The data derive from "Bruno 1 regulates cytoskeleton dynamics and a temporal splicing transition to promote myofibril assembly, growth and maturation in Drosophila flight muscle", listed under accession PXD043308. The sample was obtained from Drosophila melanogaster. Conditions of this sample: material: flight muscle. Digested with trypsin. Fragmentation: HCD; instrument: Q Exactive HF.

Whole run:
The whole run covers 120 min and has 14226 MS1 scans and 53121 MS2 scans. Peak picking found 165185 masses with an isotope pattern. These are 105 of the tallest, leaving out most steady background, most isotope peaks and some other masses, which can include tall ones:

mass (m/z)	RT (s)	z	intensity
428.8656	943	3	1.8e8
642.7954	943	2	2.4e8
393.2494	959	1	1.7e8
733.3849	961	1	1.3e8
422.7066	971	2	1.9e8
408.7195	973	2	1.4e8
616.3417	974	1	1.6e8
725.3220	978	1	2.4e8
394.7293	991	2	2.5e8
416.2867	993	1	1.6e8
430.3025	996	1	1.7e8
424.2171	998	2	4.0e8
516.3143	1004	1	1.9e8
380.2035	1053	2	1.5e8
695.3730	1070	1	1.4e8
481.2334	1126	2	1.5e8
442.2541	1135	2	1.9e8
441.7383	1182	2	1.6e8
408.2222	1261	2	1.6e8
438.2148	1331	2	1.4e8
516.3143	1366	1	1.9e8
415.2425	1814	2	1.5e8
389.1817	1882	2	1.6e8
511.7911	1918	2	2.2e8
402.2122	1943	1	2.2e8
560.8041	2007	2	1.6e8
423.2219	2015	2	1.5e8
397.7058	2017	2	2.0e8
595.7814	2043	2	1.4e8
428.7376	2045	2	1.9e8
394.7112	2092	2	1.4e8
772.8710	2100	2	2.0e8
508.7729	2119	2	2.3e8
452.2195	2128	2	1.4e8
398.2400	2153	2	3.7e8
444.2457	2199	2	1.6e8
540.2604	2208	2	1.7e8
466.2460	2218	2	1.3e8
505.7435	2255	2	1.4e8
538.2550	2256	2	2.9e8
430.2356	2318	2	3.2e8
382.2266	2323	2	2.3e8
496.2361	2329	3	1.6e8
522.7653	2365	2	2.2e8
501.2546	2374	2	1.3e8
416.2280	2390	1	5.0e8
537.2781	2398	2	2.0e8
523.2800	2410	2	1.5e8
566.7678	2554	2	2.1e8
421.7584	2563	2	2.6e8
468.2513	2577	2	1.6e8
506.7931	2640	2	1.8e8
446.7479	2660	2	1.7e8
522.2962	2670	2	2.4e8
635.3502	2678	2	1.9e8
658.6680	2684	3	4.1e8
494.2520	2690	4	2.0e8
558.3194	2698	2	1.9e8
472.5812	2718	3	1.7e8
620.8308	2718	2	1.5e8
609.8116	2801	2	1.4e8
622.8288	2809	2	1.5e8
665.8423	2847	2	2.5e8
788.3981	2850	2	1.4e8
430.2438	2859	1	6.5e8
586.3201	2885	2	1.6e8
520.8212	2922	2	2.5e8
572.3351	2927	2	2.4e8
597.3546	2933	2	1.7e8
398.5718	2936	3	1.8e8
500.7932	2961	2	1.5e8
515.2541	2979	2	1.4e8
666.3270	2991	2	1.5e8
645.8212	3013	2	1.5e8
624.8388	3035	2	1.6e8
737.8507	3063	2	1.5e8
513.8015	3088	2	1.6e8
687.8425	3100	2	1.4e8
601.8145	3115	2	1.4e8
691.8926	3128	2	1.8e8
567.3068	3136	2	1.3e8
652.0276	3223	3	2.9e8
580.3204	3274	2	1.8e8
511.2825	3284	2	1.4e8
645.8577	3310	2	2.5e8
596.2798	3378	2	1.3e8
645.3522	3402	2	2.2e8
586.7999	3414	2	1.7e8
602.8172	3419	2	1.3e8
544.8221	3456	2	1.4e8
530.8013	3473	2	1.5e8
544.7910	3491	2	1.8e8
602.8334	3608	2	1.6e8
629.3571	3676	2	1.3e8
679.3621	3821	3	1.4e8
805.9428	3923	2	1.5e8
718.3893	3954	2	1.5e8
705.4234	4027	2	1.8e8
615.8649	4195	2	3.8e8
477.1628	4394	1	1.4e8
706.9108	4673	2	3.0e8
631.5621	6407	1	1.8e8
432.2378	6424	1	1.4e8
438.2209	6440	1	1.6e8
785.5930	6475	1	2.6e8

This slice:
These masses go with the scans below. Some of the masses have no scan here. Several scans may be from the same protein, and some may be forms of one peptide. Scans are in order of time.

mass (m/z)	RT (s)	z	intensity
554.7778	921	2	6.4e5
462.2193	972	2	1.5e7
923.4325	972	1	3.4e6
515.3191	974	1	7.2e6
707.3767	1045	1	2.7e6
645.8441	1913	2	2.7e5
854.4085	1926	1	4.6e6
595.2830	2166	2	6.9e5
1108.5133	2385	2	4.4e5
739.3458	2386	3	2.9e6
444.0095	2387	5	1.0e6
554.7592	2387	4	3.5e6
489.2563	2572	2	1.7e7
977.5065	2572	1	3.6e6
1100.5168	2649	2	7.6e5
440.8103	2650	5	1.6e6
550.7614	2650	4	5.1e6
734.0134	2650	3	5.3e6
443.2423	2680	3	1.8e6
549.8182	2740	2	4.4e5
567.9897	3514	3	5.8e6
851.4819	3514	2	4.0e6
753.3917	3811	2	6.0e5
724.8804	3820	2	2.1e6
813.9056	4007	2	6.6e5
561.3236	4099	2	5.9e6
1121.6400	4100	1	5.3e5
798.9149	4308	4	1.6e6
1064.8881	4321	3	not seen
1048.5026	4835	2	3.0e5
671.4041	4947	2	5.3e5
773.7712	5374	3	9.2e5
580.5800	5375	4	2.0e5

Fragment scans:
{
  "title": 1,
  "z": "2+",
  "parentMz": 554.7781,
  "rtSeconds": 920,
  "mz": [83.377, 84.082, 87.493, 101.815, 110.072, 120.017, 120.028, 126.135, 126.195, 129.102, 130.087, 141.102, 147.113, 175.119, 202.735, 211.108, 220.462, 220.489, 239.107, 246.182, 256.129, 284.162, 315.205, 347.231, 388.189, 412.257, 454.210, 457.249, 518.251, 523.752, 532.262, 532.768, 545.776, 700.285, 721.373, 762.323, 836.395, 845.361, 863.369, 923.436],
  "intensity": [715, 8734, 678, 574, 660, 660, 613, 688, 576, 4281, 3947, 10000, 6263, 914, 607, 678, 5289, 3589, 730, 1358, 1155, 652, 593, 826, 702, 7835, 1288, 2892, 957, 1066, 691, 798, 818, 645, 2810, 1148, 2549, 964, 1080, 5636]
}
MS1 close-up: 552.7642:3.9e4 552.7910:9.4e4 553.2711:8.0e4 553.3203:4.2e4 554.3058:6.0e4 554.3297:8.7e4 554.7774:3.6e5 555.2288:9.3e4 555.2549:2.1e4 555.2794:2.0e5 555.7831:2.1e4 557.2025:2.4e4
Top hit: K[+57.0215]SDGSTETVK
Assignment confidence: 65%
Alternatives: [+57.0215]-KSDGSTETVK, probability 25%
The fragments leave the site open.
From: Dihydrolipoyl dehydrogenase (Dld, Q9VVL7)
Marked peaks (best match):
* 84.082 = imm(K-NH3)
* 129.102 = y1-H2O
* 130.087 = y1-NH3
* 147.113 = y1
* 246.182 = y2
* 256.129 = b2-NH3
* 347.231 = y3
* 388.189 = b3
* 545.776 = precursor-H2O++
* 721.373 = y7
* 762.323 = b7
* 836.395 = y8
* 845.361 = b8-H2O
* 863.369 = b8
* 923.436 = y9

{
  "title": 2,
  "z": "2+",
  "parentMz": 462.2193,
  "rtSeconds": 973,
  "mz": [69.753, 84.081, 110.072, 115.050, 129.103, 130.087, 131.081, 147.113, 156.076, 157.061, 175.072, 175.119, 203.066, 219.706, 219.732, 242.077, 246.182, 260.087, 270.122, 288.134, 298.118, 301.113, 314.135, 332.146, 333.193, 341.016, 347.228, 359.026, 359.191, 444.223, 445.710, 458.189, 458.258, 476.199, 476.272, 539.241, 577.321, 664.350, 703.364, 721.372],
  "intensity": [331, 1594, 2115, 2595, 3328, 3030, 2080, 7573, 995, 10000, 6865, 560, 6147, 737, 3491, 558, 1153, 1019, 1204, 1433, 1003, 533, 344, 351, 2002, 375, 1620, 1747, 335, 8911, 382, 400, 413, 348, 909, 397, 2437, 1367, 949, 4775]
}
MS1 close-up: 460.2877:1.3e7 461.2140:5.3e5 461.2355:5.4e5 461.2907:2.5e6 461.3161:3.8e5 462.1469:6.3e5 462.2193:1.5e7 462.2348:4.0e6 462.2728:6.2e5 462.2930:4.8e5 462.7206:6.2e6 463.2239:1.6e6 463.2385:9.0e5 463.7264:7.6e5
Top hit: SDGSTETVK
Assignment confidence: 99%
From: Dihydrolipoyl dehydrogenase (Dld, Q9VVL7)
Marked peaks:
* 84.081 = imm(K-NH3)
* 129.103 = y1-H2O
* 130.087 = y1-NH3
* 147.113 = y1
* 175.072 = a2
* 203.066 = b2
* 242.077 = b3-H2O
* 246.182 = y2
* 260.087 = b3
* 314.135 = TET-H2O internal
* 332.146 = TET internal
* 347.228 = y3
* 458.258 = y4-H2O
* 476.272 = y4
* 577.321 = y5
* 664.350 = y6
* 703.364 = y7-H2O
* 721.372 = y7

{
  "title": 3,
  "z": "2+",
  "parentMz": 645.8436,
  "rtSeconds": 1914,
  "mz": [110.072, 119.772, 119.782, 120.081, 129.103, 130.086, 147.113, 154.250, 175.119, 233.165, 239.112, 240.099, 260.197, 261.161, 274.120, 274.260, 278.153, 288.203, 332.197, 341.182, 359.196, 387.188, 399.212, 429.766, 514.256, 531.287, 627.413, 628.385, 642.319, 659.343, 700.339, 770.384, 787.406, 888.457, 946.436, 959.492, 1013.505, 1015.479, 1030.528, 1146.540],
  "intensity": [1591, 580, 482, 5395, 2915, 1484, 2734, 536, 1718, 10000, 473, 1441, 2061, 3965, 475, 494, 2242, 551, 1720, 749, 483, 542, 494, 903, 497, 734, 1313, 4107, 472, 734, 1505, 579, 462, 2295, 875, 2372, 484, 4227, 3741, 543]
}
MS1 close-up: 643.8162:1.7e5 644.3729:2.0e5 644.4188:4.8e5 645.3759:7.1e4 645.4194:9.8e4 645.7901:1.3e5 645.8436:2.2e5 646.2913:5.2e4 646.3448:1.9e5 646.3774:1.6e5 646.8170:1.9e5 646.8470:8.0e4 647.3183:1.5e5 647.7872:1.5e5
Top hit: FIAATQQQQQK
Assignment confidence: 99%
From: Zormin, isoform J (zormin, M9PBJ1)
Marked peaks:
* 120.081 = imm(F)
* 129.103 = y1-H2O
* 130.086 = y1-NH3
* 147.113 = y1
* 233.165 = a2
* 261.161 = b2
* 332.197 = b3
* 531.287 = y4
* 642.319 = y5-NH3
* 659.343 = y5
* 770.384 = y6-NH3
* 787.406 = y6
* 888.457 = b8
* 959.492 = y8
* 1013.505 = y9-NH3
* 1030.528 = y9

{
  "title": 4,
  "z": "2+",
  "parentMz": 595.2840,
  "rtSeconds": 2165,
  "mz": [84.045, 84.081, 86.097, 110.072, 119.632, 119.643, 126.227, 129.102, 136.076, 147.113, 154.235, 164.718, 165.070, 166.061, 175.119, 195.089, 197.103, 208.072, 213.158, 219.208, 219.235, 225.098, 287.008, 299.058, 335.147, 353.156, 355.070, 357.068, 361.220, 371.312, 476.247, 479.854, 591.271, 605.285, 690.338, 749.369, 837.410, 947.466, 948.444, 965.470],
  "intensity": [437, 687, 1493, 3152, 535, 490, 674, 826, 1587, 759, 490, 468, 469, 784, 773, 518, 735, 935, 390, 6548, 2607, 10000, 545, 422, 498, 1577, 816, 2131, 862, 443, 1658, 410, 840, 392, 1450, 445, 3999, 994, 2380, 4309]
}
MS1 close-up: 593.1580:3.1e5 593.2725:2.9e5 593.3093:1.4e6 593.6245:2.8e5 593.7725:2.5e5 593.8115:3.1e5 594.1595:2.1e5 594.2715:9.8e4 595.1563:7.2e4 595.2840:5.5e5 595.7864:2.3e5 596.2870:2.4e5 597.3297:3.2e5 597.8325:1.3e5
Top hit: SHQFVDDVSR
Assignment confidence: 99%
From: Zormin, isoform J (zormin, M9PBJ1)
Marked peaks:
* 84.045 = imm(Q-NH3)
* 110.072 = imm(H)
* 175.119 = y1
* 197.103 = a2
* 225.098 = b2
* 335.147 = b3-H2O
* 353.156 = b3
* 361.220 = y3
* 476.247 = y4
* 591.271 = y5
* 690.338 = y6
* 837.410 = y7
* 947.466 = y8-H2O
* 948.444 = y8-NH3
* 965.470 = y8

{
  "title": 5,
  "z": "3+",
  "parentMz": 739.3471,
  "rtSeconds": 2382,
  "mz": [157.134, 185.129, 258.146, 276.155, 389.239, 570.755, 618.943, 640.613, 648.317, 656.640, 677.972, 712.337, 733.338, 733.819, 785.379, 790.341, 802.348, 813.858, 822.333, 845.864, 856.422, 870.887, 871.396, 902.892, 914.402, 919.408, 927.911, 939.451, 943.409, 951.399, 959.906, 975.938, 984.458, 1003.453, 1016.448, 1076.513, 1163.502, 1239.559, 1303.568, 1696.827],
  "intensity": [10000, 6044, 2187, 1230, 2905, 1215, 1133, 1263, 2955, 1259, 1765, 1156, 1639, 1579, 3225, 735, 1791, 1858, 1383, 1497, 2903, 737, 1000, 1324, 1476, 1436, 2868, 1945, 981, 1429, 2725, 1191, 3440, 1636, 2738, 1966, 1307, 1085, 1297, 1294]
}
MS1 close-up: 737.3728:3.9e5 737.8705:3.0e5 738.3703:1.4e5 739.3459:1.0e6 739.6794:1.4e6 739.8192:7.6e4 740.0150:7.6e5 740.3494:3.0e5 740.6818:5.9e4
Top hit: ALLNNSHYYHM[+15.9949]AHSGDLEK
Assignment confidence: 99%
From: Dihydrolipoyl dehydrogenase (Dld, Q9VVL7)
Marked peaks:
* 157.134 = a2
* 185.129 = b2
* 258.146 = y2-H2O
* 276.155 = y2
* 389.239 = y3
* 570.755 = y10++
* 648.317 = y6
* 677.972 = y17+++
* 733.338 = precursor-H2O+++
* 733.819 = y12++
* 785.379 = y7
* 802.348 = y13++
* 845.864 = y14++
* 856.422 = y8
* 870.887 = y15-CH4SO++
* 871.396 = y15-CH4SO++ isotope
* 902.892 = y15++
* 914.402 = b16++
* 927.911 = y16-CH4SO++
* 939.451 = y9-CH4SO
* 951.399 = y16-NH3++
* 959.906 = y16++
* 1003.453 = y9
* 1016.448 = y17++
* 1076.513 = b9
* 1303.568 = y11

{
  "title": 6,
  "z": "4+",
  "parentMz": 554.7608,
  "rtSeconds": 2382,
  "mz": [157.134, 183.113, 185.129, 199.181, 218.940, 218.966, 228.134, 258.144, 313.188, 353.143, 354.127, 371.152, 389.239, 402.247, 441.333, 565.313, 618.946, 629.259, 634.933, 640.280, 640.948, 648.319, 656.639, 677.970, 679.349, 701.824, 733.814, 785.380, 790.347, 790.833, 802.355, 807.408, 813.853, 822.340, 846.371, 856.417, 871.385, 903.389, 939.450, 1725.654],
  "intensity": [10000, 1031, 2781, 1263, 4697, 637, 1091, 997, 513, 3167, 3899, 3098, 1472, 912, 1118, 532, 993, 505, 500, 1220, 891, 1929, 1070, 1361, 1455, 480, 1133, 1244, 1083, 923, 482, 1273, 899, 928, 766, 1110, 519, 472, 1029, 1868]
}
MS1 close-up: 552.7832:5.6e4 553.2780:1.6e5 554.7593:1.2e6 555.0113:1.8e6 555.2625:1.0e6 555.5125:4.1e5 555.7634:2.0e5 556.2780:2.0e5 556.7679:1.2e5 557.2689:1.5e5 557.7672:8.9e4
The same neutral mass as scan 5, at another charge and at about the same time. Shared peaks include scan 5's b2, y3, y6, y7, y8, y12++, y13++ and y17+++.
Top hit: ALLNNSHYYHM[+15.9949]AHSGDLEK
Assignment confidence: 90%
From: Dihydrolipoyl dehydrogenase (Dld, Q9VVL7)
Marked peaks:
* 157.134 = a2
* 185.129 = b2
* 258.144 = y2-H2O
* 389.239 = y3
* 640.280 = y16+++
* 648.319 = y6
* 677.970 = y17+++
* 701.824 = y12-CH4SO++
* 733.814 = y12++
* 785.380 = y7
* 802.355 = y13++
* 856.417 = y8
* 939.450 = y9-CH4SO

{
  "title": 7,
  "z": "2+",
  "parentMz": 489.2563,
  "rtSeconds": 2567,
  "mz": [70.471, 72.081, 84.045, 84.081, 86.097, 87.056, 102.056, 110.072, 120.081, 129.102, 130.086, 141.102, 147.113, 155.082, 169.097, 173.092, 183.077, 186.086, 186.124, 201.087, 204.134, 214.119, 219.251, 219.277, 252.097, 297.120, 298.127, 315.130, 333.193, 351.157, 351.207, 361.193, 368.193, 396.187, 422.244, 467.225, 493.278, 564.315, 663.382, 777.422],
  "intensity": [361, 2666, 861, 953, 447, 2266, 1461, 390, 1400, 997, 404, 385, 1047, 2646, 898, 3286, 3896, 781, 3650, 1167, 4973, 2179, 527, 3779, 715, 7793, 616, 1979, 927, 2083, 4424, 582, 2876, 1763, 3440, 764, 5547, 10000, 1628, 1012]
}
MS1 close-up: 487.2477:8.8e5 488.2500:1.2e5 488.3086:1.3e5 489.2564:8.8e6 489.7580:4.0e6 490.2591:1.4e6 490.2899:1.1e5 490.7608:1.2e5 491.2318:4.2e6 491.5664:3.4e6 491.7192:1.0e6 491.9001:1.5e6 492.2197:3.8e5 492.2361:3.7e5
Top hit: EANVAAAFGK
Assignment confidence: 99%
From: Dihydrolipoyl dehydrogenase (Dld, Q9VVL7)
Marked peaks:
* 72.081 = imm(V)
* 84.045 = imm(E-H2O)
* 84.081 = imm(K-NH3)
* 87.056 = imm(N)
* 102.056 = a1
* 120.081 = imm(F)
* 129.102 = y1-H2O
* 130.086 = y1-NH3
* 147.113 = y1
* 173.092 = a2
* 183.077 = b2-H2O
* 186.086 = AN internal
* 186.124 = y2-H2O
* 201.087 = b2
* 204.134 = y2
* 214.119 = NV internal
* 297.120 = b3-H2O
* 315.130 = b3
* 333.193 = y3-H2O
* 351.207 = y3
* 396.187 = b4-H2O
* 422.244 = y4
* 467.225 = b5-H2O
* 493.278 = y5
* 564.315 = y6
* 663.382 = y7
* 777.422 = y8

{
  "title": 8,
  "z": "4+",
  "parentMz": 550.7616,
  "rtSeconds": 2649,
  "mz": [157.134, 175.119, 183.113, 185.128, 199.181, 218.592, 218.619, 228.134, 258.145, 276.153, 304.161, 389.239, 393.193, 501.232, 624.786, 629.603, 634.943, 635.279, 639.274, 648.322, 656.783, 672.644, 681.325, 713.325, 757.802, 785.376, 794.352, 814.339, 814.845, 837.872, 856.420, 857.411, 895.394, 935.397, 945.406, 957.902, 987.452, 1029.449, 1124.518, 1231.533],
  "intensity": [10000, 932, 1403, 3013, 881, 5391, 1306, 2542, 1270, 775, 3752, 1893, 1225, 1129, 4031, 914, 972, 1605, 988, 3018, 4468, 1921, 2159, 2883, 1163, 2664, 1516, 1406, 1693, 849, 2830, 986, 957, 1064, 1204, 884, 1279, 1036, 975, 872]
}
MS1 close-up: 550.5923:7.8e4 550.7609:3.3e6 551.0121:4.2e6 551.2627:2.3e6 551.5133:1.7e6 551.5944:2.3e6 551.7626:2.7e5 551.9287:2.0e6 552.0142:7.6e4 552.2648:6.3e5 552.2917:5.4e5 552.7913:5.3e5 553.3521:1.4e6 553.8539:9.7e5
Compared with scan 6, this peptide measures about 16.00 Da lighter. The peaks in common include scan 6's b2, y3, y6, y7 and y8. Moved by the same mass, divided by the ion's charge: that scan's y13++ to 794.352, y16+++ to 634.943, y17+++ to 672.644.
Top hit: ALLNNSHYYHMAHSGDLEK
Assignment confidence: 99%
From: Dihydrolipoyl dehydrogenase (Dld, Q9VVL7)
Marked peaks:
* 157.134 = a2
* 185.128 = b2
* 228.134 = LN internal
* 258.145 = y2-H2O
* 276.153 = y2
* 389.239 = y3
* 393.193 = y7++
* 634.943 = y16+++
* 635.279 = y11-H2O++
* 648.322 = y6
* 672.644 = y17+++
* 785.376 = y7
* 794.352 = y13++
* 837.872 = y14++
* 856.420 = y8
* 987.452 = y9
* 1124.518 = y10

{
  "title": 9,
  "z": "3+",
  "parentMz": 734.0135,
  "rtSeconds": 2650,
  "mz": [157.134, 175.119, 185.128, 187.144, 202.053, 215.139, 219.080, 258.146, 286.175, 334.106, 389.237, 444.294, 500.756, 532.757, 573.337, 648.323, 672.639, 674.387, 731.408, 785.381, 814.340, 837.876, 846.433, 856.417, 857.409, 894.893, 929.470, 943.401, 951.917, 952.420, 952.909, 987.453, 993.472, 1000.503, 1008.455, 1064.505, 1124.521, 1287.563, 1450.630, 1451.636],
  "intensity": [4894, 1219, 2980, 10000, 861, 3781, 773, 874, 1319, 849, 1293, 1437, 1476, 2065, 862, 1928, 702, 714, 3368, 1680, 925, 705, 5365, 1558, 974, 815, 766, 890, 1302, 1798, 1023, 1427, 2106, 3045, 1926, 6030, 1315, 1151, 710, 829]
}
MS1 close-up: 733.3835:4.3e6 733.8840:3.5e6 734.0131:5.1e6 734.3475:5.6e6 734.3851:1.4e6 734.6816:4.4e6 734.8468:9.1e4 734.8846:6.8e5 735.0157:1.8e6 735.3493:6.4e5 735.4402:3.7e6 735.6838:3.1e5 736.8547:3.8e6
Same neutral mass as scan 8, in a different charge state and at about the same time. Recurring here: scan 8's y3, y6, y7, y8, y9, y10, y14++ and y17+++.
Top hit: ALLNNSHYYHMAHSGDLEK
Assignment confidence: 99%
From: Dihydrolipoyl dehydrogenase (Dld, Q9VVL7)
Marked peaks:
* 157.134 = a2
* 185.128 = b2
* 258.146 = y2-H2O
* 389.237 = y3
* 648.323 = y6
* 672.639 = y17+++
* 785.381 = y7
* 837.876 = y14++
* 856.417 = y8
* 894.893 = y15++
* 943.401 = y16-NH3++
* 951.917 = y16++
* 952.420 = y16++ isotope
* 987.453 = y9
* 1008.455 = y17++
* 1124.521 = y10
* 1287.563 = y11
* 1450.630 = y12
* 1451.636 = y12 isotope

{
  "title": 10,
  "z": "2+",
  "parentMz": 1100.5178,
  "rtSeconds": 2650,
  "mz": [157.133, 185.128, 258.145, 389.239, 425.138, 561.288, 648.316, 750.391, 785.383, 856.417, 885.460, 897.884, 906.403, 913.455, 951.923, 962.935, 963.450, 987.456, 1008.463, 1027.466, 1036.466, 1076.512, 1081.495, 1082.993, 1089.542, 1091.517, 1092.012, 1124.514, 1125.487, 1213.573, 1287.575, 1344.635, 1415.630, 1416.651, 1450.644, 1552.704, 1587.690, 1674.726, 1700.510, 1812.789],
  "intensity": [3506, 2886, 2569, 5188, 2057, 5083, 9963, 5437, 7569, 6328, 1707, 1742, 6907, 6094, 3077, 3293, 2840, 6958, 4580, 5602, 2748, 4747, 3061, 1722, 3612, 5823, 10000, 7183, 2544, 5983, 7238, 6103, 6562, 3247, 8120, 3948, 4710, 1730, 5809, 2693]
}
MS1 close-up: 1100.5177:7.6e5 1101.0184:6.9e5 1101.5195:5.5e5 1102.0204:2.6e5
The same neutral mass as scan 9, at another charge and at about the same time. Shared peaks include scan 9's y7, y8, y9, y10, y11, y12, y16++ and y17++.
Top hit: ALLNNSHYYHMAHSGDLEK
Assignment confidence: 99%
From: Dihydrolipoyl dehydrogenase (Dld, Q9VVL7)
Marked peaks:
* 157.133 = a2
* 185.128 = b2
* 258.145 = y2-H2O
* 389.239 = y3
* 561.288 = y5
* 648.316 = y6
* 750.391 = b7
* 785.383 = y7
* 856.417 = y8
* 885.460 = a8
* 897.884 = b16-NH3++
* 906.403 = b16++
* 913.455 = b8
* 951.923 = y16++
* 962.935 = b17++
* 987.456 = y9
* 1008.463 = y17++
* 1027.466 = b18++
* 1076.512 = b9
* 1091.517 = precursor-H2O++
* 1092.012 = precursor-NH3++
* 1124.514 = y10
* 1213.573 = b10
* 1287.575 = y11
* 1344.635 = b11
* 1415.630 = b12
* 1450.644 = y12
* 1552.704 = b13
* 1587.690 = y13
* 1674.726 = y14

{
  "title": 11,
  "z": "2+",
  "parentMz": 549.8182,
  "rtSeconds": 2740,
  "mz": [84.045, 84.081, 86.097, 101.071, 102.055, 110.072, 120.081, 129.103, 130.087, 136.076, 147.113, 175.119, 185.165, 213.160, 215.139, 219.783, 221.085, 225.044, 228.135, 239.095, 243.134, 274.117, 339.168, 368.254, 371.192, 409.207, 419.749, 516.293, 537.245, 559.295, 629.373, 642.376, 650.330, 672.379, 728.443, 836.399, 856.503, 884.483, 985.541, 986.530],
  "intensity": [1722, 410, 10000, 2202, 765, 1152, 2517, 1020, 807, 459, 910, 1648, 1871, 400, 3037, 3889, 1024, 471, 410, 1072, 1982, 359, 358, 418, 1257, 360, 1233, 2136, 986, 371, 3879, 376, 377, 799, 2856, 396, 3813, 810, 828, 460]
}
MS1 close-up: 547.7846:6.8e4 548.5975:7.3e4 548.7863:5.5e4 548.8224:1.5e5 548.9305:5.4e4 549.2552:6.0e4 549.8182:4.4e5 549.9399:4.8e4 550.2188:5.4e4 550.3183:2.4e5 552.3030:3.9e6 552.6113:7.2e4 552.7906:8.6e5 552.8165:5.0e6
Top hit: IEQVINNLR
Assignment confidence: 99%
From: Zormin, isoform J (zormin, M9PBJ1)
Marked peaks:
* 84.045 = imm(E-H2O)
* 86.097 = imm(L/I)
* 101.071 = imm(Q)
* 102.055 = imm(E)
* 175.119 = y1
* 185.165 = VI-CO internal
* 213.160 = VI internal
* 215.139 = a2
* 228.135 = QV internal
* 243.134 = b2
* 371.192 = b3
* 516.293 = y4
* 629.373 = y5
* 728.443 = y6
* 856.503 = y7
* 985.541 = y8

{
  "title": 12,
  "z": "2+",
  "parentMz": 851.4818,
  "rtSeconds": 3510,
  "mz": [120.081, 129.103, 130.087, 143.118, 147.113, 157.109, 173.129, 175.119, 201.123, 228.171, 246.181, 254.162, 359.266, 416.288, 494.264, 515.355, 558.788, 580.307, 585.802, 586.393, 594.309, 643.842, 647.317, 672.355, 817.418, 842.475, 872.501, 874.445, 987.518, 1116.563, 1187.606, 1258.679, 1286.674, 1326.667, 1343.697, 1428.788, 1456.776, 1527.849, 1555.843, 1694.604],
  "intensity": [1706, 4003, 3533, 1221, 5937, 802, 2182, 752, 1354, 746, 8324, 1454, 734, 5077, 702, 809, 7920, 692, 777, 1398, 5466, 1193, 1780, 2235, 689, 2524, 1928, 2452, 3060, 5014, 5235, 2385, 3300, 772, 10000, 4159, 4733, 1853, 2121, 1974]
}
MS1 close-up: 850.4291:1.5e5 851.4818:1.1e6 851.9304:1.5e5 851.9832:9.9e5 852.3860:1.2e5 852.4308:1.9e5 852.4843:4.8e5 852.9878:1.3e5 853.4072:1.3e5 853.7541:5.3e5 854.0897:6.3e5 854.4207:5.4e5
Top hit: RPYTEGLGLEAVGIVK
Assignment confidence: 99%
From: Dihydrolipoyl dehydrogenase (Dld, Q9VVL7)
Marked peaks:
* 129.103 = y1-H2O
* 130.087 = y1-NH3
* 147.113 = y1
* 228.171 = y2-H2O
* 246.181 = y2
* 254.162 = b2
* 359.266 = y3
* 416.288 = y4
* 494.264 = b9++
* 515.355 = y5
* 558.788 = b10++
* 586.393 = y6
* 594.309 = b11++
* 643.842 = b12++
* 647.317 = b5
* 672.355 = b13++
* 817.418 = b7
* 842.475 = precursor-H2O++
* 874.445 = b8
* 987.518 = b9
* 1116.563 = b10
* 1187.606 = b11
* 1258.679 = a12
* 1286.674 = b12
* 1326.667 = b13-NH3
* 1343.697 = b13
* 1428.788 = a14
* 1456.776 = b14
* 1527.849 = y15-H2O
* 1555.843 = b15

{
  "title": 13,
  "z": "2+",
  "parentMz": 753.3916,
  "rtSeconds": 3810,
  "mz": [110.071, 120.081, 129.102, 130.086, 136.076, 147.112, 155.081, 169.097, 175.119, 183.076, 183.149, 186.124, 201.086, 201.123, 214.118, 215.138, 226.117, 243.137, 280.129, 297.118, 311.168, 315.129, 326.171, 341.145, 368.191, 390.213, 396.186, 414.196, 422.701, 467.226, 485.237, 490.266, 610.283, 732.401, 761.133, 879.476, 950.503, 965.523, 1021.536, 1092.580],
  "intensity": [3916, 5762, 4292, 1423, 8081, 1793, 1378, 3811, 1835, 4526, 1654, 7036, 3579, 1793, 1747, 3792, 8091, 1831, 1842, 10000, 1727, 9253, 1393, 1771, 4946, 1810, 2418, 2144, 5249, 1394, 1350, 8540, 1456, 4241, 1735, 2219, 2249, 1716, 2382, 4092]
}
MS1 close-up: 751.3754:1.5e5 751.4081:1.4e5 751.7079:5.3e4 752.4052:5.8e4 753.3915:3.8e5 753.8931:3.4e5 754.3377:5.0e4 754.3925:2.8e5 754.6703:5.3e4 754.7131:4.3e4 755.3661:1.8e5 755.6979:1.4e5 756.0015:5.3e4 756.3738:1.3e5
Compared with scan 7, this peptide measures about 528.27 Da heavier. The peaks in common include scan 7's b2 and b3. Shifted by that mass: that scan's y2 to 732.401 (y6 here), y3 to 879.476 (y7 here), y4 to 950.503 (y8 here), y5 to 1021.536 (y9 here), y6 to 1092.580 (y10 here).
Top hit: EANVAAAFGK[+57.0215]PINF
Assignment confidence: 75%
From: Dihydrolipoyl dehydrogenase (Dld, Q9VVL7), if the peptide is right
Marked peaks:
* 120.081 = imm(F)
* 183.076 = b2-H2O
* 186.124 = NV-CO internal
* 201.086 = b2
* 214.118 = NV internal
* 280.129 = y2
* 297.118 = b3-H2O
* 315.129 = b3
* 390.213 = FGK[+57.0215] internal
* 396.186 = b4-H2O
* 414.196 = b4
* 467.226 = b5-H2O
* 485.237 = b5
* 490.266 = y4
* 610.283 = b7-NH3
* 732.401 = y6
* 879.476 = y7
* 950.503 = y8
* 1021.536 = y9
* 1092.580 = y10

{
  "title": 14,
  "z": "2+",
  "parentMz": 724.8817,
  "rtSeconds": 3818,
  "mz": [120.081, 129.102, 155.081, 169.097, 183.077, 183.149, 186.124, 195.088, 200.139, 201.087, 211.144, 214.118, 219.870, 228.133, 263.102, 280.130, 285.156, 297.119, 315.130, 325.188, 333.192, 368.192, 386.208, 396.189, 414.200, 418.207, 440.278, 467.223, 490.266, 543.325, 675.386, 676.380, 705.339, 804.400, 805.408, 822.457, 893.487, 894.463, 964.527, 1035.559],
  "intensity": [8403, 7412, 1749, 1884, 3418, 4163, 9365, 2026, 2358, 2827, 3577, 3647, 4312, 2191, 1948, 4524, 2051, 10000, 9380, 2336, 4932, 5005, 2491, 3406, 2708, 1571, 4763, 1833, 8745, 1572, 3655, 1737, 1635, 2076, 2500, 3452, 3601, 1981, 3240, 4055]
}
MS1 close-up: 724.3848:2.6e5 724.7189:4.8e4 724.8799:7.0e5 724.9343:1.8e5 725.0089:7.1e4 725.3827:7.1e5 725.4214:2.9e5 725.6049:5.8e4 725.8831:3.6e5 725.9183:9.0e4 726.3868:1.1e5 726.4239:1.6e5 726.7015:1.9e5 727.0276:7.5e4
Compared with scan 7, the neutral mass is about 471.25 Da heavier. Shared peaks include that scan's b2 and b3. Shifted by that mass: that scan's y2 to 675.386 (y6 here), y3 to 822.457 (y7 here), y4 to 893.487 (y8 here), y5 to 964.527 (y9 here), y6 to 1035.559 (y10 here).
Top hit: EANVAAAFGKPINF
Assignment confidence: 99%
From: Dihydrolipoyl dehydrogenase (Dld, Q9VVL7)
Marked peaks:
* 120.081 = imm(F)
* 183.077 = b2-H2O
* 183.149 = PI-CO internal
* 186.124 = GK internal
* 200.139 = IN-CO internal
* 201.087 = b2
* 211.144 = PI internal
* 214.118 = NV internal
* 228.133 = IN internal
* 263.102 = y2-NH3
* 280.130 = y2
* 285.156 = ANV internal
* 297.119 = b3-H2O
* 315.130 = b3
* 325.188 = PIN internal
* 333.192 = FGK internal
* 396.189 = b4-H2O
* 414.200 = b4
* 467.223 = b5-H2O
* 490.266 = y4
* 675.386 = y6
* 822.457 = y7
* 893.487 = y8
* 964.527 = y9
* 1035.559 = y10

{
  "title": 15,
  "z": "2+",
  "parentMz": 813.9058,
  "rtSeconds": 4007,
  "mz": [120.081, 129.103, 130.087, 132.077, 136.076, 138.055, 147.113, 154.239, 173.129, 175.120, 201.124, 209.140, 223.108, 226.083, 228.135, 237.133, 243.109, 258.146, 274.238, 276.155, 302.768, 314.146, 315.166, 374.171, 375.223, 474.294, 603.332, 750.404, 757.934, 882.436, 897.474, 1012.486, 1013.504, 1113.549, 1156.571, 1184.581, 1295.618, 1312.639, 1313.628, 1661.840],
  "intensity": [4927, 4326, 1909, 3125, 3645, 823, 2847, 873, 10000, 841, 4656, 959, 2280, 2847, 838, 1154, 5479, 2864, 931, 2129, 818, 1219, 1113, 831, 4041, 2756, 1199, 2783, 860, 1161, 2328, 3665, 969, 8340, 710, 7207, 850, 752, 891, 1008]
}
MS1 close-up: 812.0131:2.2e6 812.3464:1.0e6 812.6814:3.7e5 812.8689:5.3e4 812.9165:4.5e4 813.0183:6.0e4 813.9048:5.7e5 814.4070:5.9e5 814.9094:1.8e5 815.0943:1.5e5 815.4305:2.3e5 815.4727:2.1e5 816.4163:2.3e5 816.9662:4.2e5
Top hit: SLNQATDFFEVVEK
Assignment confidence: 99%
From: Zormin, isoform J (zormin, M9PBJ1)
Marked peaks:
* 120.081 = imm(F)
* 129.103 = y1-H2O
* 130.087 = y1-NH3
* 147.113 = y1
* 173.129 = a2
* 201.124 = b2
* 228.135 = LN internal
* 243.109 = NQ internal
* 258.146 = y2-H2O
* 276.155 = y2
* 314.146 = NQA internal
* 315.166 = b3
* 375.223 = y3
* 474.294 = y4
* 603.332 = y5
* 750.404 = y6
* 897.474 = y7
* 1012.486 = y8
* 1113.549 = y9
* 1184.581 = y10
* 1295.618 = y11-NH3
* 1312.639 = y11

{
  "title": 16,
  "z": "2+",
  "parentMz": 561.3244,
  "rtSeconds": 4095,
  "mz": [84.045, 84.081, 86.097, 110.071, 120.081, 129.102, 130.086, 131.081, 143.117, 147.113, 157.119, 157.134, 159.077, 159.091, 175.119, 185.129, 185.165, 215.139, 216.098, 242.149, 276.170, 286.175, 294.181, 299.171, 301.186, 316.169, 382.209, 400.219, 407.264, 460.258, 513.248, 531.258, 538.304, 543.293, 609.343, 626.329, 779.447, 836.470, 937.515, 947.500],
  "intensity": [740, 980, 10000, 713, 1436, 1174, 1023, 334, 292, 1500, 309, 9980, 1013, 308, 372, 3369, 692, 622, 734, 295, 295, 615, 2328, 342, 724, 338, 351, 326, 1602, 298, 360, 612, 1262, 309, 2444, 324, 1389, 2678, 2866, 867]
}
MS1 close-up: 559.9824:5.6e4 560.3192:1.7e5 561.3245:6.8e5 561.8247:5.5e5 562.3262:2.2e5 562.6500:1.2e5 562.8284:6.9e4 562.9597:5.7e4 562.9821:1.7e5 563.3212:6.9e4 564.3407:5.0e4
Top hit: ALTGGIAMLFK
Assignment confidence: 99%
From: Dihydrolipoyl dehydrogenase (Dld, Q9VVL7)
Marked peaks:
* 84.081 = imm(K-NH3)
* 86.097 = imm(L/I)
* 120.081 = imm(F)
* 129.102 = y1-H2O
* 130.086 = y1-NH3
* 131.081 = TG-CO internal
* 147.113 = y1
* 157.134 = a2
* 159.077 = TG internal
* 185.129 = b2
* 215.139 = LT internal
* 216.098 = TGG internal
* 242.149 = GIA internal
* 276.170 = y2-H2O
* 286.175 = b3
* 294.181 = y2
* 299.171 = GGIA internal
* 316.169 = IAM internal
* 382.209 = b5-H2O
* 400.219 = b5
* 407.264 = y3
* 460.258 = y9-H2O++
* 538.304 = y4
* 609.343 = y5
* 779.447 = y7
* 836.470 = y8
* 937.515 = y9

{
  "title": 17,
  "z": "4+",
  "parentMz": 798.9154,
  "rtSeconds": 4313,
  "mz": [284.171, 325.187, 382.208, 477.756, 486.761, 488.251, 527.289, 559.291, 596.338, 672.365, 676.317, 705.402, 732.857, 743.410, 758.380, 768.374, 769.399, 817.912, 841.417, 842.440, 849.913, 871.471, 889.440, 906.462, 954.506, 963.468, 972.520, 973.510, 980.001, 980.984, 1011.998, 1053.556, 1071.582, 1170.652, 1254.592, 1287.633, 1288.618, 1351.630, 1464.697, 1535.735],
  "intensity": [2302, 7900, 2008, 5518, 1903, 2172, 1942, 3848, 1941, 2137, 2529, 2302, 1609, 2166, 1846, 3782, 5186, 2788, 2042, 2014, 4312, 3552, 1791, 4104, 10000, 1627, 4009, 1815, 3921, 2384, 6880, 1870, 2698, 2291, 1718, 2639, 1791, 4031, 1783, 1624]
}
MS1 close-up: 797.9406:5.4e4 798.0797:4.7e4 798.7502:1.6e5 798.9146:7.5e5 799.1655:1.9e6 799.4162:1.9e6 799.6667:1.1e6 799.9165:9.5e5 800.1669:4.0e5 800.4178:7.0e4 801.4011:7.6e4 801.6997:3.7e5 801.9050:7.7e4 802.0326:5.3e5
Top hit: IPVNATFQTVVPNIYAIGDC[+57.0215]IHGPM[+15.9949]LAHK
Assignment confidence: 98%
From: Dihydrolipoyl dehydrogenase (Dld, Q9VVL7)
Marked peaks:
* 284.171 = y2
* 325.187 = PNI internal
* 382.208 = PVNA internal
* 488.251 = PNIY internal
* 559.291 = PNIYA internal
* 596.338 = b6
* 676.317 = y12++
* 705.402 = y7-CH4SO
* 732.857 = y13++
* 743.410 = b7
* 768.374 = y14++
* 769.399 = y7
* 817.912 = y15-CH4SO++
* 849.913 = y15++
* 871.471 = b8
* 889.440 = y8-NH3
* 906.462 = y8
* 954.506 = b9-H2O
* 963.468 = y17++
* 972.520 = b9
* 980.001 = y18-CH4SO++
* 1011.998 = y18++
* 1053.556 = b10-H2O
* 1071.582 = b10
* 1170.652 = b11
* 1287.633 = y12-CH4SO
* 1351.630 = y12
* 1464.697 = y13
* 1535.735 = y14

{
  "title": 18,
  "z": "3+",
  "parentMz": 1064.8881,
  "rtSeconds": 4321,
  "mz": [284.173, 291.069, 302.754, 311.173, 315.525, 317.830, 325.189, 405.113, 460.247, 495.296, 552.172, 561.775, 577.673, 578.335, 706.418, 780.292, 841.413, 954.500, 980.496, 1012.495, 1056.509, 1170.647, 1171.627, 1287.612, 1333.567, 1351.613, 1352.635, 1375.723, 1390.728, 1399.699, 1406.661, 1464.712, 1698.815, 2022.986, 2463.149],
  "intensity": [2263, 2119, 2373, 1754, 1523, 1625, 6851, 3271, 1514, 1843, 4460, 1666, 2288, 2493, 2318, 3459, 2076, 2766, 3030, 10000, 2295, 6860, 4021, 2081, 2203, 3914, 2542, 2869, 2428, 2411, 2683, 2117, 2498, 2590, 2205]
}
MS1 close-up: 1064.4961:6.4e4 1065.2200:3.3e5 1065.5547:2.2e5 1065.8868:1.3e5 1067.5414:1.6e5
The same neutral mass as scan 17, in a different charge state and at about the same time. Recurring here: scan 17's b11, y2, y12 and y13.
Top hit: IPVNATFQTVVPNIYAIGDC[+57.0215]IHGPM[+15.9949]LAHK
Assignment confidence: 60%
From: Dihydrolipoyl dehydrogenase (Dld, Q9VVL7), if the peptide is right
Marked peaks:
* 284.173 = y2
* 311.173 = PVN internal
* 325.189 = PNI internal
* 495.296 = b5
* 578.335 = b6-H2O
* 954.500 = b9-H2O
* 1170.647 = b11
* 1351.613 = y12
* 1464.712 = y13
* 1698.815 = y15
* 2022.986 = y18

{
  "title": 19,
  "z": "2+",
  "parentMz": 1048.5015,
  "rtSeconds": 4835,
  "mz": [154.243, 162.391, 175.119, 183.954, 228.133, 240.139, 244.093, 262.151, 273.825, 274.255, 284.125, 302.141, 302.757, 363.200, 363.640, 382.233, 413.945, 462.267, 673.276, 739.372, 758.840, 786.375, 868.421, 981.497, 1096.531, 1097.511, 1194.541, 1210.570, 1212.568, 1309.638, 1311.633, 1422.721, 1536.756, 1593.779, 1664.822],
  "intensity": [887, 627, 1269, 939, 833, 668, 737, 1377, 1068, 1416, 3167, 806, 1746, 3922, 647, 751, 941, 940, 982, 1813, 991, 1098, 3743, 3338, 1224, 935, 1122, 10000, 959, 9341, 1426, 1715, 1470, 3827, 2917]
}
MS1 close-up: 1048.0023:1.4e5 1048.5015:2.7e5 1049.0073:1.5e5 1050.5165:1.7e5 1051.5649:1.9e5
Top hit: DSVEAGNLVNDIENYVTSR selected as M+1
Assignment confidence: 99%
From: Zormin, isoform J (zormin, M9PBJ1)
Marked peaks:
* 175.119 = y1
* 228.133 = NL internal
* 244.093 = EN internal
* 262.151 = y2
* 284.125 = b3-H2O
* 363.200 = y3
* 462.267 = y4
* 673.276 = b7
* 739.372 = y6
* 786.375 = b8
* 868.421 = y7
* 981.497 = y8
* 1096.531 = y9
* 1210.570 = y10
* 1309.638 = y11
* 1422.721 = y12
* 1536.756 = y13
* 1593.779 = y14
* 1664.822 = y15

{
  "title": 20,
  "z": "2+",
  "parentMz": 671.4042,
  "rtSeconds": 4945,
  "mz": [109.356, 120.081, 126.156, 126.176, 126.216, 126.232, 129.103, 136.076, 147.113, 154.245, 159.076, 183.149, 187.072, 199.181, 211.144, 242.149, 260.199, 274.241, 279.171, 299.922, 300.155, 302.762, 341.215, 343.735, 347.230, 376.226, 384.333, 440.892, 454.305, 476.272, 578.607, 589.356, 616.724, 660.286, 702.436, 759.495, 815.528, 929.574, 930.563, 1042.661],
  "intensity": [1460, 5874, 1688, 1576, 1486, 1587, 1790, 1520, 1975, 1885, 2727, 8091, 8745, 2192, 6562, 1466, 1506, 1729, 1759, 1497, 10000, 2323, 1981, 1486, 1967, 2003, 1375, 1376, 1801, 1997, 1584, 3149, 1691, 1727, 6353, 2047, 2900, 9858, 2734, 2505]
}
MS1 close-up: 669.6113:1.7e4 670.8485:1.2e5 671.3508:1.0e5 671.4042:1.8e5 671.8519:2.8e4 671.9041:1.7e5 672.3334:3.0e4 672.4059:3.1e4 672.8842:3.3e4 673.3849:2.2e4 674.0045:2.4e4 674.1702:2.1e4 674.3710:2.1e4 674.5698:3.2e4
Top hit: GELINLLLESIK
Assignment confidence: 99%
From: Zormin, isoform J (zormin, M9PBJ1)
Marked peaks:
* 129.103 = y1-H2O
* 147.113 = y1
* 159.076 = a2
* 187.072 = b2
* 260.199 = y2
* 300.155 = b3
* 347.230 = y3
* 454.305 = LINL internal
* 476.272 = y4
* 589.356 = y5
* 702.436 = y6
* 815.528 = y7
* 929.574 = y8
* 1042.661 = y9

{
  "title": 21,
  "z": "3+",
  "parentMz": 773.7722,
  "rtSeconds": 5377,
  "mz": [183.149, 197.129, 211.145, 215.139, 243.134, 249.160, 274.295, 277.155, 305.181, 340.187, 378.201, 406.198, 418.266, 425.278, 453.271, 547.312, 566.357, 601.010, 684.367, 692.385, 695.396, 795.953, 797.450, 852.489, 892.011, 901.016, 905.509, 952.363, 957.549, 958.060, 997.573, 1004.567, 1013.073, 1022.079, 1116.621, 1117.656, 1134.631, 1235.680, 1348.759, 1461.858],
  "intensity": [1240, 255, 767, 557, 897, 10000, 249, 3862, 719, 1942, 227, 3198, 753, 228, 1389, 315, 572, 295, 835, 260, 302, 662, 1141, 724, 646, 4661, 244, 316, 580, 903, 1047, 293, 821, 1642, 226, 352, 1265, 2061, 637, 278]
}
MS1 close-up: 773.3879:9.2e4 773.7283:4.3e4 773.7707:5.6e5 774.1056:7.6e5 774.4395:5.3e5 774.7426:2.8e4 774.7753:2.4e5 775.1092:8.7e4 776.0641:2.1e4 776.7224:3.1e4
Top hit: YIELPIELITHTVLHELSAK
Assignment confidence: 99%
From: RE28319p (FipoQ, Q8IGU5)
Marked peaks:
* 183.149 = LP-CO internal
* 197.129 = IT-H2O internal
* 211.145 = LP internal
* 215.139 = IT internal
* 243.134 = IE internal
* 249.160 = a2
* 277.155 = b2
* 305.181 = y3
* 340.187 = ELP internal
* 378.201 = a3
* 406.198 = b3
* 418.266 = y4
* 453.271 = IELP internal
* 547.312 = y5
* 566.357 = PIELI internal
* 684.367 = y6
* 795.953 = y14++
* 797.450 = y7
* 852.489 = y15++
* 892.011 = y16-H2O++
* 901.016 = y16++
* 957.549 = y17++
* 997.573 = y9
* 1013.073 = y18-H2O++
* 1022.079 = y18++
* 1116.621 = y10-H2O
* 1134.631 = y10
* 1235.680 = y11
* 1348.759 = y12
* 1461.858 = y13

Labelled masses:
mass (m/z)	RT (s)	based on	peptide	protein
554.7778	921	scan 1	K[+57.0215]SDGSTETVK (site uncertain)	Dld
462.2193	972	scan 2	SDGSTETVK	Dld
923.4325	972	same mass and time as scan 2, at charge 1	SDGSTETVK	Dld
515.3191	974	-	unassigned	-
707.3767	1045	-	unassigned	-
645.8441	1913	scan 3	FIAATQQQQQK	zormin
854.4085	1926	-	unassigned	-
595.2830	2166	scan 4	SHQFVDDVSR	zormin
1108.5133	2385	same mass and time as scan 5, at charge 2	ALLNNSHYYHM[+15.9949]AHSGDLEK	Dld
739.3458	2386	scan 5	ALLNNSHYYHM[+15.9949]AHSGDLEK	Dld
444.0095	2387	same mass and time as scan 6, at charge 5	ALLNNSHYYHM[+15.9949]AHSGDLEK	Dld
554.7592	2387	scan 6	ALLNNSHYYHM[+15.9949]AHSGDLEK	Dld
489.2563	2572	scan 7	EANVAAAFGK	Dld
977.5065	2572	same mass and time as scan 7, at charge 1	EANVAAAFGK	Dld
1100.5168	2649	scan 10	ALLNNSHYYHMAHSGDLEK	Dld
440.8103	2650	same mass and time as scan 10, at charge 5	ALLNNSHYYHMAHSGDLEK	Dld
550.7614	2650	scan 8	ALLNNSHYYHMAHSGDLEK	Dld
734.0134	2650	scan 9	ALLNNSHYYHMAHSGDLEK	Dld
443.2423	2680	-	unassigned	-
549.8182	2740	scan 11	IEQVINNLR	zormin
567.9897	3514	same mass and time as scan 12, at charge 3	RPYTEGLGLEAVGIVK	Dld
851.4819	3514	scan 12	RPYTEGLGLEAVGIVK	Dld
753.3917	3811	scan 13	EANVAAAFGK[+57.0215]PINF (uncertain)	Dld, if the peptide is right
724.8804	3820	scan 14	EANVAAAFGKPINF	Dld
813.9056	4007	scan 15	SLNQATDFFEVVEK	zormin
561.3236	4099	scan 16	ALTGGIAMLFK	Dld
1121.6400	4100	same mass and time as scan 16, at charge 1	ALTGGIAMLFK	Dld
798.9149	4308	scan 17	IPVNATFQTVVPNIYAIGDC[+57.0215]IHGPM[+15.9949]LAHK	Dld
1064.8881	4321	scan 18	IPVNATFQTVVPNIYAIGDC[+57.0215]IHGPM[+15.9949]LAHK (uncertain)	Dld, if the peptide is right
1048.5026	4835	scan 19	DSVEAGNLVNDIENYVTSR selected as M+1	zormin
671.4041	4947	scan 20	GELINLLLESIK	zormin
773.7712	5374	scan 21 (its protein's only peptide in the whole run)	YIELPIELITHTVLHELSAK	FipoQ (rests on one peptide)
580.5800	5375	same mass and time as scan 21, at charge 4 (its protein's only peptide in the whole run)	YIELPIELITHTVLHELSAK	FipoQ (rests on one peptide)

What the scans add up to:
- Scans 1, 2, 5, 6, 7, 8, 9, 10, 12, 14, 16 and 17: 8 peptides of Dihydrolipoyl dehydrogenase (Dld, Q9VVL7). These scans cover residues 86-104, 129-139, 162-171, 311-326, 332-360 and 491-504 of its 504 residues. Scans 13 and 18 may belong here too.
- Scans 3, 4, 11, 15, 19 and 20: 6 peptides of Zormin, isoform J (zormin, M9PBJ1). These scans cover residues 595-606, 834-842, 1093-1106, 1130-1148, 3092-3102 and 3351-3360 of its 3664 residues.